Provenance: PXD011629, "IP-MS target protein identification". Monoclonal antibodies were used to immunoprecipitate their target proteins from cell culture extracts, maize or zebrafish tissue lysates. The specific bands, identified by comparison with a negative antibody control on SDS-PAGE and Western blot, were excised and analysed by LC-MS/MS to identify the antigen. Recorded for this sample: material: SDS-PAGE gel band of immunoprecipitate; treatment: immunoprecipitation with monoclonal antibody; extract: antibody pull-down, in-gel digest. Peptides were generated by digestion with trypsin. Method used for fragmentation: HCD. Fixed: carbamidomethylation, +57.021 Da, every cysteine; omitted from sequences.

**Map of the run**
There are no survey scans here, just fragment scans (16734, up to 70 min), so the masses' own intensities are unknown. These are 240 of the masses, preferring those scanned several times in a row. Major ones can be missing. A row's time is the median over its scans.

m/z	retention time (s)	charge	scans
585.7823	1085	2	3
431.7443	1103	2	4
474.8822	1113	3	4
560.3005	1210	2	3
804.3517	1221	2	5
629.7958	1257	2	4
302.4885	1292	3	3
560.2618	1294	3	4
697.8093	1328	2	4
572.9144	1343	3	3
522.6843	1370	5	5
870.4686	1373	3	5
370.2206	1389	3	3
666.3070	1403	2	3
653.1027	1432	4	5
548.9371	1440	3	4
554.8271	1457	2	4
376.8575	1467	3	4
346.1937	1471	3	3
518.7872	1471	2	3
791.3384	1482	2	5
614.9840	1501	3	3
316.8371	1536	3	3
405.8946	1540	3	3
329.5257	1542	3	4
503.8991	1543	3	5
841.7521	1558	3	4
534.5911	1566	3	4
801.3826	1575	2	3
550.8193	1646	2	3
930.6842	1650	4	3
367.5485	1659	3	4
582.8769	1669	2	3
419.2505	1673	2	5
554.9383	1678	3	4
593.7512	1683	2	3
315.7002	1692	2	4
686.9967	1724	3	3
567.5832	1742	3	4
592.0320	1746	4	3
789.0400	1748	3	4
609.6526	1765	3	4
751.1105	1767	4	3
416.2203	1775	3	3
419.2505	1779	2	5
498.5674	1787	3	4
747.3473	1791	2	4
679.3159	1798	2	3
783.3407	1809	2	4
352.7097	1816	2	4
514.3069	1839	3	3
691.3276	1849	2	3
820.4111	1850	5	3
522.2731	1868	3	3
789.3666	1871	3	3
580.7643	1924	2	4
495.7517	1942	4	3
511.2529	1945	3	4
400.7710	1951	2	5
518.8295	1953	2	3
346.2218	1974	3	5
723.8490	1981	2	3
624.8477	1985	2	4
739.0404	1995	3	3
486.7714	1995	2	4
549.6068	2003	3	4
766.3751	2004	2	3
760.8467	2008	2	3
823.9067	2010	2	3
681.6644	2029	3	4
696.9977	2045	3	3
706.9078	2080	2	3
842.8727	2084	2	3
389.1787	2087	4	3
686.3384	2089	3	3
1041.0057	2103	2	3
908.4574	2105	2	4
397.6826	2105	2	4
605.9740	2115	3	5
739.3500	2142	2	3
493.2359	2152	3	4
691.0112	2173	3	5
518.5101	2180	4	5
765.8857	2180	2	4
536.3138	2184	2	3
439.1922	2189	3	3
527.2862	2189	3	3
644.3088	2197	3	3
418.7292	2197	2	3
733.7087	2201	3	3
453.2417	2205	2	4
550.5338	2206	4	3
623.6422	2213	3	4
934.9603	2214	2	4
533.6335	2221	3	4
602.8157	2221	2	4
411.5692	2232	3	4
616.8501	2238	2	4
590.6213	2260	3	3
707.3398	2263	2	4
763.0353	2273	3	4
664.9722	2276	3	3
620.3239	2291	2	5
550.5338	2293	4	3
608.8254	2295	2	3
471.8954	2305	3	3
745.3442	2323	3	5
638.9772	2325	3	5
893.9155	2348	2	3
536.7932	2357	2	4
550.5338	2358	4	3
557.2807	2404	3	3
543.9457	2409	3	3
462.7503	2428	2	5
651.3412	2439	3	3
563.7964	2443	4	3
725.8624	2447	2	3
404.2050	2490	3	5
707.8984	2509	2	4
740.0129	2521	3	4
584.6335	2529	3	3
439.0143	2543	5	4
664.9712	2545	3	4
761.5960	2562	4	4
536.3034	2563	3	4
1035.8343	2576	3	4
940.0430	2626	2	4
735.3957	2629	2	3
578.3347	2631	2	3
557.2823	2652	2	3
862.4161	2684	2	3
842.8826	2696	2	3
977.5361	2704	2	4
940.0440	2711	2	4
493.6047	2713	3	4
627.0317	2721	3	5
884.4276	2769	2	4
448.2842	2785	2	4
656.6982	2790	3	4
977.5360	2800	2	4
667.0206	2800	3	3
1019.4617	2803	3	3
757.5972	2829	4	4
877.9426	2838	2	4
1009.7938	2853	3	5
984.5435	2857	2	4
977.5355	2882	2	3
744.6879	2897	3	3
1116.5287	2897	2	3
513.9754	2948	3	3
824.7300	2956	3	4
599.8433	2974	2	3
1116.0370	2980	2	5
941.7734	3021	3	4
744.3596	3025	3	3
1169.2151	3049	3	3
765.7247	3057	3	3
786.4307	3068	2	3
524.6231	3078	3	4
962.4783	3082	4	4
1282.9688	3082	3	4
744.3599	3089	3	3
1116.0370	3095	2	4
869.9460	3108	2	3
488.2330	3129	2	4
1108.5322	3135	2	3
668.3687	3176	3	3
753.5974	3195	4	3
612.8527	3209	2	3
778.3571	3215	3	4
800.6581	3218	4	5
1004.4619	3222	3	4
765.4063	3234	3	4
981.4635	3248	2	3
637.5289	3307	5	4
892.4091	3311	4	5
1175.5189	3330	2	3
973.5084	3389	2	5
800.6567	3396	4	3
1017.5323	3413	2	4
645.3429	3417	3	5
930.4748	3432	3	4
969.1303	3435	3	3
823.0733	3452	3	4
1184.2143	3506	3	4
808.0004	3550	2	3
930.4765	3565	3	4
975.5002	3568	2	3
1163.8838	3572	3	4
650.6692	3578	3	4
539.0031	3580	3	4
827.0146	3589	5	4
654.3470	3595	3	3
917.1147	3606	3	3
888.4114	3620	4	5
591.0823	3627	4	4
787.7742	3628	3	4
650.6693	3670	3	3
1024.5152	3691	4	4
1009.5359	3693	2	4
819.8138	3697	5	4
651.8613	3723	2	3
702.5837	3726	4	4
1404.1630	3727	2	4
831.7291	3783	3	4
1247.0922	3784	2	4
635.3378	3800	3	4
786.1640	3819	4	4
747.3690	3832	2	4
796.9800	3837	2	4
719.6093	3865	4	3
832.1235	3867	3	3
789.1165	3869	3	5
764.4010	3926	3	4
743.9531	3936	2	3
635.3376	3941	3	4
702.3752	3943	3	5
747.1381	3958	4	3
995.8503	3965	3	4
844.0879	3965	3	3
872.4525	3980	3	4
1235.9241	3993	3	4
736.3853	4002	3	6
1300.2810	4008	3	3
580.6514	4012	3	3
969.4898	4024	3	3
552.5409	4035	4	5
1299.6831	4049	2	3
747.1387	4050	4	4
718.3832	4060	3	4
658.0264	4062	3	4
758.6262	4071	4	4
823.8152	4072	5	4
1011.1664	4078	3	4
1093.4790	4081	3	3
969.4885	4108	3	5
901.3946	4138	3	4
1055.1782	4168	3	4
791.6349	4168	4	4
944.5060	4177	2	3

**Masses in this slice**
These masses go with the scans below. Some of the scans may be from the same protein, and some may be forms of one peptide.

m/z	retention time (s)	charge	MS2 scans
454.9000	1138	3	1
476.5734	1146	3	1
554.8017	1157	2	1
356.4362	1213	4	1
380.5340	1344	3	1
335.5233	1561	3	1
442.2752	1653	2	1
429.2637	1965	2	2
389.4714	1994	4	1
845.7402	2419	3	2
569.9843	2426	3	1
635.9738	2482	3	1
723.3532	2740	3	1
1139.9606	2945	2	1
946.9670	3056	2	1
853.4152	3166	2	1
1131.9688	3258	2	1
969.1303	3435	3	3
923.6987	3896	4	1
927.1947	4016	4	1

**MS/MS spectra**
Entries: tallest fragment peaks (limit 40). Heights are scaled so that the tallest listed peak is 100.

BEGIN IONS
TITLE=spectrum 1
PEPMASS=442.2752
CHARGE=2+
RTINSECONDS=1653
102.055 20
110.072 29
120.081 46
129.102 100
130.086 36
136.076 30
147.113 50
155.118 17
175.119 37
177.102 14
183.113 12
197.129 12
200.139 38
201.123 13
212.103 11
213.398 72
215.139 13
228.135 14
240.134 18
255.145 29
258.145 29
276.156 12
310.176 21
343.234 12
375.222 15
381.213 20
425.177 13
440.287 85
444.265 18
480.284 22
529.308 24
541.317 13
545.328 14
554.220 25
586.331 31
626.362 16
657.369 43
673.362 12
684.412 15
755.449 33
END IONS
Sequences that fit:
1) KALMPPVK, probability 99%
Fragment matches:
129.102 → y(1)-18
130.086 → y(1)-17
147.113 → y(1)
183.113 → b(2)-17
200.139 → b(2)
343.234 → y(3)
440.287 → y(4)
444.265 → b(4)
541.317 → b(5)
684.412 → y(6)
755.449 → y(7)

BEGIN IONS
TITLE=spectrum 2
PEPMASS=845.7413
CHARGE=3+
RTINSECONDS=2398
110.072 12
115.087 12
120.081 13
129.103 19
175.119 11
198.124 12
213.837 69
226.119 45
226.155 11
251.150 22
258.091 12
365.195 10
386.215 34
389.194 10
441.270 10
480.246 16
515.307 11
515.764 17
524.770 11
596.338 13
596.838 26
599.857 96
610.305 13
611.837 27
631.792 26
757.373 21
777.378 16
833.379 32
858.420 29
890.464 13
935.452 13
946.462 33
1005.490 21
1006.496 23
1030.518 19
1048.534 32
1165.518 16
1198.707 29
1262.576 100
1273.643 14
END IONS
Sequences that fit:
1) LHNFHQLSAPQPCFTFSHPNR, probability 99%
Fragment matches:
110.072 → imm H
120.081 → imm F
175.119 → y(1)
198.124 → int. PQ-28
226.119 → int. PQ
251.150 → b(2)
258.091 → int. PC
365.195 → b(3)
386.215 → y(3)
389.194 → b(6)^2+
480.246 → b(8)-18^2+
515.764 → b(9)-18^2+
524.770 → b(9)^2+
610.305 → y(5)
631.792 → y(10)^2+
757.373 → y(6)
777.378 → b(6)
858.420 → y(7)
890.464 → b(7)
1005.490 → y(8)
1006.496 → y(8) 13C
1030.518 → b(9)-18
1048.534 → b(9)
1165.518 → y(9)
1262.576 → y(10)
1273.643 → b(11)

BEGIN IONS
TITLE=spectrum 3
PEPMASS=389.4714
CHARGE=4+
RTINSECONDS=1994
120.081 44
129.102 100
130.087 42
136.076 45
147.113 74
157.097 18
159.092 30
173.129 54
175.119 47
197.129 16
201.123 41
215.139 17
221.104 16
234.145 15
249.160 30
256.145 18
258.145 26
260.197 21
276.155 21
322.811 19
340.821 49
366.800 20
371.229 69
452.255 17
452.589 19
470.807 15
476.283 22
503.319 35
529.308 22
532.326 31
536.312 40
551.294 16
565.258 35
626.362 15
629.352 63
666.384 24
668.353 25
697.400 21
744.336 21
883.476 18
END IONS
Sequences that fit:
1) LSPWIRPDSKVEK, probability 99%
Fragment matches:
129.102 → y(1)-18
130.087 → y(1)-17
147.113 → y(1)
159.092 → imm W
173.129 → a(2)
201.123 → b(2)
258.145 → y(2)-18
276.155 → y(2)
452.255 → y(11)^3+
452.589 → y(11)^3+ 13C
503.319 → y(4)
536.312 → y(9)^2+
629.352 → y(10)^2+

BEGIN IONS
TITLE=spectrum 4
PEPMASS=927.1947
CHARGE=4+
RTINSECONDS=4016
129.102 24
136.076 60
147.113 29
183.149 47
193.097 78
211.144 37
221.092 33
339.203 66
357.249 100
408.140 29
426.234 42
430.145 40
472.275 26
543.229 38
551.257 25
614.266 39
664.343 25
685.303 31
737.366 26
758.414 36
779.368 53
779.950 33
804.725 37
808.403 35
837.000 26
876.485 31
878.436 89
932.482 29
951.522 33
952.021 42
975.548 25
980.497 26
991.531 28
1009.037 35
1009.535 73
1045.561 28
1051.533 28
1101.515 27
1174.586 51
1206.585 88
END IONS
Sequences that fit:
1) GYEDYLQSPLQPLM(+15.99)DNLESQTYEVFEKDPIK, probability 90%
Fragment matches:
129.102 → y(1)-18
136.076 → imm Y
147.113 → y(1)
193.097 → a(2)
221.092 → b(2)
339.203 → int. PLQ
357.249 → y(3)
408.140 → int. YED
426.234 → int. LQSP
472.275 → y(4)
804.725 → y(20)^3+
876.485 → y(7)
975.548 → y(8)
1101.515 → y(18)^2+
1174.586 → y(20)-64^2+
1206.585 → y(20)^2+

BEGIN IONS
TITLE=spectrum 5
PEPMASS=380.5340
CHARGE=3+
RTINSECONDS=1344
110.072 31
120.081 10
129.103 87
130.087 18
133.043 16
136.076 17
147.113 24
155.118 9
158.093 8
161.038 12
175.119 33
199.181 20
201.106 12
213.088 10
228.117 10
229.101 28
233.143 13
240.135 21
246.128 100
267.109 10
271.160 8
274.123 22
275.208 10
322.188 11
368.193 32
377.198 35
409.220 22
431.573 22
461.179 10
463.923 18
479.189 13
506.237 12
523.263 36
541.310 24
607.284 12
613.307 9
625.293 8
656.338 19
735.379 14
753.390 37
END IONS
Sequences that fit:
1) KFEKTCQAK, probability 90%
Fragment matches:
120.081 → imm F
129.103 → y(1)-18
130.087 → y(1)-17
133.043 → imm C(cam)
147.113 → y(1)
368.193 → y(6)^2+
506.237 → y(4)
607.284 → y(5)
735.379 → y(6)

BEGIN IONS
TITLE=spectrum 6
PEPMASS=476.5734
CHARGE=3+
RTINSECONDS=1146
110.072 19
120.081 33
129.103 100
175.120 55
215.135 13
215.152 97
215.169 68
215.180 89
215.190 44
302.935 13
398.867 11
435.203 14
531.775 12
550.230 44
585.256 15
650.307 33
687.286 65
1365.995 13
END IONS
Sequences that fit:
1) KLQDQKHDMER, probability 99%
Fragment matches:
110.072 → imm H
175.120 → y(1)
435.203 → y(3)
550.230 → y(4)
585.256 → y(9)-17^2+
650.307 → y(10)^2+
687.286 → y(5)

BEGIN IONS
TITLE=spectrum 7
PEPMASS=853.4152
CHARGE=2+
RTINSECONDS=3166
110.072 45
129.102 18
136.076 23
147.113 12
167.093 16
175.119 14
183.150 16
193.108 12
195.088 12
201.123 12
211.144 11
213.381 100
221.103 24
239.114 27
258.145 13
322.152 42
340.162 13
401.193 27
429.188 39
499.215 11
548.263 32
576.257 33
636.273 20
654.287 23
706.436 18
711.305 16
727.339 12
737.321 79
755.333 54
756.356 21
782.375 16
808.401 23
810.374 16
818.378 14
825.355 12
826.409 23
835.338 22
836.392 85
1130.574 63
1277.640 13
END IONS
Sequences that fit:
1) SFGHFPGPEFLDVEK, probability 60%
Fragment matches:
110.072 → imm H
129.102 → y(1)-18
147.113 → y(1)
258.145 → y(2)-18
401.193 → a(4)
429.188 → b(4)
548.263 → a(5)
576.257 → b(5)
1130.574 → y(10)
1277.640 → y(11)

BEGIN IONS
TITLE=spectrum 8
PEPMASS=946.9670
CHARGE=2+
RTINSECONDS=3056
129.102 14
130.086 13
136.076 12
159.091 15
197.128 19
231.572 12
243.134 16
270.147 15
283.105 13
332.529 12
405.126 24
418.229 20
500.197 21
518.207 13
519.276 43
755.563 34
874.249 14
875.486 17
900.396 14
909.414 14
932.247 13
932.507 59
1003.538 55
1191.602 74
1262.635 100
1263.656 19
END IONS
Sequences that fit:
1) SSDDLLAGMAGGVTVTN(+0.98)GVK, probability 80%
Fragment matches:
129.102 → y(1)-18
130.086 → y(1)-17
405.126 → b(4)
418.229 → y(4)
500.197 → b(5)-18
518.207 → b(5)
519.276 → y(5)
875.486 → y(9)
932.507 → y(10)
1003.538 → y(11)
1191.602 → y(13)
1262.635 → y(14)

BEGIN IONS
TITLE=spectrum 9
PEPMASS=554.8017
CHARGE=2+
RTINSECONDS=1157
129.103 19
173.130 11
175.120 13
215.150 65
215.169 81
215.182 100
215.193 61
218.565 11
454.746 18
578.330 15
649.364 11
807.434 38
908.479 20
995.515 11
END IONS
Sequences that fit:
1) ISTGTASSTKR, probability 99%
Fragment matches:
173.130 → a(2)
175.120 → y(1)
454.746 → y(9)^2+
578.330 → y(5)
649.364 → y(6)
807.434 → y(8)
908.479 → y(9)
995.515 → y(10)

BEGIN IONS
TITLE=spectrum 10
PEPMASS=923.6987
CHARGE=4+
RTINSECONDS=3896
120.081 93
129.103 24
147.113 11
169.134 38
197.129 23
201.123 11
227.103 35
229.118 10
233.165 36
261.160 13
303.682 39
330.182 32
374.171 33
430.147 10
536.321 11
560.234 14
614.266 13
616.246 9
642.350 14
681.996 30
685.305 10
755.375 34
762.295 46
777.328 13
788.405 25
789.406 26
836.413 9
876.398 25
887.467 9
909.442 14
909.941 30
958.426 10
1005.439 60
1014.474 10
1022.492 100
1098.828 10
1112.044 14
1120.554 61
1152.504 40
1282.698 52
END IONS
Sequences that fit:
1) IFEEEEVEFISVPVPEFADSDPANIVHDFNKK via the M+1 peak, probability 75%
Fragment matches:
120.081 → imm F
129.103 → y(1)-18
147.113 → y(1)
169.134 → int. VP-28
197.129 → int. VP
201.123 → int. IS
227.103 → int. PE
229.118 → int. EV
233.165 → a(2)
261.160 → b(2)
374.171 → int. PEF
536.321 → y(4)
560.234 → int. PEFAD
681.996 → y(18)^3+
777.328 → b(6)
788.405 → y(6)
789.406 → y(6) 13C
876.398 → b(7)
887.467 → y(7)
909.442 → y(16)^2+
909.941 → y(16)^2+ 13C
1005.439 → b(8)
1022.492 → y(18)^2+
1112.044 → y(20)-17^2+
1120.554 → y(20)^2+
1152.504 → b(9)
1282.698 → y(11)

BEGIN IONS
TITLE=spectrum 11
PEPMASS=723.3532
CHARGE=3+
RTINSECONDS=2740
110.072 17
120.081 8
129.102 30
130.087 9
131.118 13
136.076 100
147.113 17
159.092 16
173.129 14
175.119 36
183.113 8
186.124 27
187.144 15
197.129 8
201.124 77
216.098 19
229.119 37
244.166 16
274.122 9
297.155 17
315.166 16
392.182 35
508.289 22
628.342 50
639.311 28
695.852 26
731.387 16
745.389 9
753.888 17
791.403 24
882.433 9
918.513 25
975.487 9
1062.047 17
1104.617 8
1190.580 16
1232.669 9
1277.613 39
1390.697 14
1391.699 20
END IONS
Sequences that fit:
1) LCIEHVEEHGLDIDGIYR, probability 60%
Fragment matches:
110.072 → imm H
136.076 → imm Y
175.119 → y(1)
274.122 → b(2)
508.289 → y(4)
882.433 → y(15)-18^2+

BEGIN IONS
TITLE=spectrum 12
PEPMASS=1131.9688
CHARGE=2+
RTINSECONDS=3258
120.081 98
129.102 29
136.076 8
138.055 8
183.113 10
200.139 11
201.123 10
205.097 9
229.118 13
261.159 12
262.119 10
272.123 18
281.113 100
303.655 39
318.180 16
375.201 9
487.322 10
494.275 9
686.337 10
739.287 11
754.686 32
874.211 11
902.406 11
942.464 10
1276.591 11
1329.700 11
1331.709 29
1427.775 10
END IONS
Sequences that fit:
1) VEAKEESEESDEDMGFGLFD, probability 90%
Fragment matches:
120.081 → imm F
200.139 → int. AK
201.123 → a(2)
205.097 → int. GF
229.118 → b(2)
261.159 → int. LF
262.119 → int. GFG
281.113 → y(2)
318.180 → int. FGL
375.201 → int. GFGL
686.337 → b(6)
739.287 → b(13)^2+
902.406 → b(8)

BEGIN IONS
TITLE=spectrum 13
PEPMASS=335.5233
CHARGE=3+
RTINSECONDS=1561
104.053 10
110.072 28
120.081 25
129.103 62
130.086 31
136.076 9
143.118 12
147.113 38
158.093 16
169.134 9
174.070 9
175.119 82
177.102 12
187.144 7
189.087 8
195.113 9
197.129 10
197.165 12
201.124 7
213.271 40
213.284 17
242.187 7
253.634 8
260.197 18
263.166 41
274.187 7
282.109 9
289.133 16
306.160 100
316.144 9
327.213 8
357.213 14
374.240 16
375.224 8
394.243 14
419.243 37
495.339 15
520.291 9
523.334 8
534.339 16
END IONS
Sequences that fit:
1) KLDQTIMR, probability 99%
Fragment matches:
104.053 → imm M
158.093 → y(1)-17
175.119 → y(1)
242.187 → b(2)
289.133 → y(2)-17
306.160 → y(2)
357.213 → b(3)
419.243 → y(3)
520.291 → y(4)

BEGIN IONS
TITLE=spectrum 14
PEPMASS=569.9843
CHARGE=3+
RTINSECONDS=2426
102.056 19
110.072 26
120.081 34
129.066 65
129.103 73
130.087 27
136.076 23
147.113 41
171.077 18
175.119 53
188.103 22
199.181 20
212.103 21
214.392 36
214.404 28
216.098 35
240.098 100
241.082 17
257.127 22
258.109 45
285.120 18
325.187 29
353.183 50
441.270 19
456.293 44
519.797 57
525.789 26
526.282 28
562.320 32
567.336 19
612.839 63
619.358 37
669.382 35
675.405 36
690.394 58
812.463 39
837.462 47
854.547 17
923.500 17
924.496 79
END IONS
Sequences that fit:
1) EQLLGVQQHLSNTLK, probability 99%
Fragment matches:
102.056 → a(1)
110.072 → imm H
129.103 → y(1)-18
130.087 → y(1)-17
147.113 → y(1)
240.098 → b(2)-18
241.082 → b(2)-17
257.127 → int. QQ
258.109 → b(2)
353.183 → b(3)-18
525.789 → y(9)-18^2+
526.282 → y(9)-17^2+
562.320 → y(5)
612.839 → y(11)^2+
669.382 → y(12)^2+
675.405 → y(6)
812.463 → y(7)
923.500 → y(8)-17
Likely also present: NTSFAYPAIR, 2+, precursor 570.30. Ions: y(1) 175.119, b(2) 216.098, y(4) 456.293, y(5) 619.358, y(6) 690.394, y(7) 837.462, y(8) 924.496

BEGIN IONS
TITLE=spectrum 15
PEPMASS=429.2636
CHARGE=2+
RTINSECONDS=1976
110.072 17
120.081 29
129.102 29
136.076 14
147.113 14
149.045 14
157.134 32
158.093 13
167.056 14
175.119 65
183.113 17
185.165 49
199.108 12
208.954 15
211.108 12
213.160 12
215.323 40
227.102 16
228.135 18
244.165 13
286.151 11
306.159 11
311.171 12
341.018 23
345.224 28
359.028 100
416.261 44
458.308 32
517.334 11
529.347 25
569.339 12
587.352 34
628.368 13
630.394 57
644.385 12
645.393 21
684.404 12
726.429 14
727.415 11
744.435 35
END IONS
Sequences that fit:
1) LNTLLQR, probability 90%
Fragment matches:
158.093 → y(1)-17
175.119 → y(1)
211.108 → b(2)-17
228.135 → b(2)
286.151 → y(2)-17
311.171 → b(3)-18
416.261 → y(3)
529.347 → y(4)
630.394 → y(5)
726.429 → y(6)-18
727.415 → y(6)-17
744.435 → y(6)

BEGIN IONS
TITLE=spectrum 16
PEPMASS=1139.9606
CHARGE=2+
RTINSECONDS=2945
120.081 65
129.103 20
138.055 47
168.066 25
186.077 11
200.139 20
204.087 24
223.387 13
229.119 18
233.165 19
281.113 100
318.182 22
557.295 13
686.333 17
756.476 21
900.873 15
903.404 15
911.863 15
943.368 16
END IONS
Relative to scan 12, this peptide measures about 15.98 Da heavier. Recurring here: scan 12's b(2), b(6) and y(2).
Sequences that fit:
1) VEAKEESEESDEDM(+15.99)GFGLFD, probability 90%
Fragment matches:
120.081 → imm F
200.139 → int. AK
229.119 → b(2)
281.113 → y(2)
318.182 → int. FGL
557.295 → b(5)
686.333 → b(6)
943.368 → b(17)^2+

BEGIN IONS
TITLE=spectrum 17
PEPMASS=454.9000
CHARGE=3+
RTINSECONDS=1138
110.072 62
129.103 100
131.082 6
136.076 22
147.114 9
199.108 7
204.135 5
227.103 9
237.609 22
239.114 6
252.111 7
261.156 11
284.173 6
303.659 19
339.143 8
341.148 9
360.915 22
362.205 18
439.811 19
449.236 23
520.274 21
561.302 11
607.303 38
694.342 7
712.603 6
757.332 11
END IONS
Sequences that fit:
1) IKPENSSSASTGGK, probability 99%
Fragment matches:
129.103 → y(1)-18
131.082 → y(3)^2+
147.114 → y(1)
204.135 → y(2)
261.156 → y(3)
341.148 → int. PEN
362.205 → y(4)
449.236 → y(5)
520.274 → y(6)
607.303 → y(7)
694.342 → y(8)

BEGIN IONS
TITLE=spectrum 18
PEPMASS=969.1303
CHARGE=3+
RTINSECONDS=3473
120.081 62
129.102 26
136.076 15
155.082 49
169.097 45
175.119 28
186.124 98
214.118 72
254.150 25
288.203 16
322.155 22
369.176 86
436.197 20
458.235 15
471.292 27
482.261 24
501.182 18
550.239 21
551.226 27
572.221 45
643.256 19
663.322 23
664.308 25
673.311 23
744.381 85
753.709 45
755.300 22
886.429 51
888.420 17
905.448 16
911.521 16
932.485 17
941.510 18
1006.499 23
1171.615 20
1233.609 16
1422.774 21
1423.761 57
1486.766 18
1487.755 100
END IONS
Sequences that fit: unidentified

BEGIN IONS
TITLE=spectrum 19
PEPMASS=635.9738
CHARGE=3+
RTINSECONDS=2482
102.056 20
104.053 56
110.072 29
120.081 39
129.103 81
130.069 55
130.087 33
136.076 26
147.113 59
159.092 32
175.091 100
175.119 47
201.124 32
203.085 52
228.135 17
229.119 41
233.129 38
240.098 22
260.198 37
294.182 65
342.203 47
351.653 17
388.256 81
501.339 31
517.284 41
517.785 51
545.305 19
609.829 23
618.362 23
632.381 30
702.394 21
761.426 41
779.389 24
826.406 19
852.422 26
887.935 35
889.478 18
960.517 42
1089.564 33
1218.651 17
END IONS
Sequences that fit:
1) MAEQDNKEAQEMIGALK, probability 99%
Fragment matches:
102.056 → imm E
104.053 → imm M
129.103 → y(1)-18
130.087 → y(1)-17
147.113 → y(1)
175.091 → a(2)
203.085 → b(2)
260.198 → y(2)
388.256 → y(4)
501.339 → y(5)
632.381 → y(6)
761.426 → y(7)
779.389 → y(14)-17^2+
852.422 → y(15)^2+
887.935 → y(16)^2+
889.478 → y(8)
960.517 → y(9)
1089.564 → y(10)

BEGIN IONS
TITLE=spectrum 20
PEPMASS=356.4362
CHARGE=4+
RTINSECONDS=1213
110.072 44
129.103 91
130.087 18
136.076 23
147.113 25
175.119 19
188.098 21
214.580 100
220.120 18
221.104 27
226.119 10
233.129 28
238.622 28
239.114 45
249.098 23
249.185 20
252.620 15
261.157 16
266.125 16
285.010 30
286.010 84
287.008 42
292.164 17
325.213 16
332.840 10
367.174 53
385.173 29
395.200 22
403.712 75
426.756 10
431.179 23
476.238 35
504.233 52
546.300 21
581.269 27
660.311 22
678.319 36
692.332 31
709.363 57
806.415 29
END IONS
Sequences that fit:
1) THQHIPYRENK, probability 99%
Fragment matches:
110.072 → imm H
129.103 → y(1)-18
130.087 → y(1)-17
136.076 → imm Y
147.113 → y(1)
221.104 → b(2)-18
239.114 → b(2)
252.620 → b(4)^2+
261.157 → y(2)
266.125 → int. HQ
367.174 → b(3)
395.200 → y(6)-17^2+
403.712 → y(6)^2+
476.238 → a(4)
504.233 → b(4)
546.300 → y(4)
660.311 → int. PYREN
692.332 → y(5)-17
709.363 → y(5)
806.415 → y(6)

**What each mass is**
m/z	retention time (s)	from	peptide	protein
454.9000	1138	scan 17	IKPENSSSASTGGK	SPECC1L
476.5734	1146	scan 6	KLQDQKHDMER	SPECC1L (or a close relative)
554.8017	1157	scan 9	ISTGTASSTKR	SPECC1L
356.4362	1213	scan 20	THQHIPYRENK	CSNK1D (or a close relative)
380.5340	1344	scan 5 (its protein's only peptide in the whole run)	KFEKTCQAK	[histone H3]-lysine(4) N-trimethyltransferase (A0A1D6ISR3) (rests on one peptide)
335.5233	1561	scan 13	KLDQTIMR	SMARCD1 (or a close relative)
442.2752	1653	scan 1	KALMPPVK	ARHGAP12
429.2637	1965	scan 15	LNTLLQR	-
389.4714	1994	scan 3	LSPWIRPDSKVEK	PRMT5
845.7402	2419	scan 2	LHNFHQLSAPQPCFTFSHPNR	PRMT5
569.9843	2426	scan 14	EQLLGVQQHLSNTLK	SPECC1L (or a close relative)
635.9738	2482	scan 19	MAEQDNKEAQEMIGALK	SPECC1L
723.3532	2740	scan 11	LCIEHVEEHGLDIDGIYR (uncertain)	ARHGAP12, if the peptide is right
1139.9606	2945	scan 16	VEAKEESEESDEDM(+15.99)GFGLFD	RPLP0 (or a close relative)
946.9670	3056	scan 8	SSDDLLAGMAGGVTVTN(+0.98)GVK (uncertain)	SPECC1L, if the peptide is right
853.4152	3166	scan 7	SFGHFPGPEFLDVEK (uncertain)	ARHGAP12, if the peptide is right
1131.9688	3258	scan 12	VEAKEESEESDEDMGFGLFD	RPLP0 (or a close relative)
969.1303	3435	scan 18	unassigned	-
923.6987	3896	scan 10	IFEEEEVEFISVPVPEFADSDPANIVHDFNKK via the M+1 peak (uncertain)	ITM2B, if the peptide is right
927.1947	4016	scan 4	GYEDYLQSPLQPLM(+15.99)DNLESQTYEVFEKDPIK	PRMT5

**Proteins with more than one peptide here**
- Scans 2, 3 and 4: 3 peptides of Protein arginine N-methyltransferase 5 (PRMT5, O14744, Homo sapiens). These scans cover residues 86-98, 303-333 and 506-526 of its 637 residues.
- Scans 6, 9, 14, 17 and 19: 5 peptides of Cytospin-A (SPECC1L, Q69YQ0, Homo sapiens). These scans cover residues 26-39, 100-110, 507-538 and 720-730 of its 1117 residues. 2 of the peptides could also come from a close relative. Scan 8 may belong here too.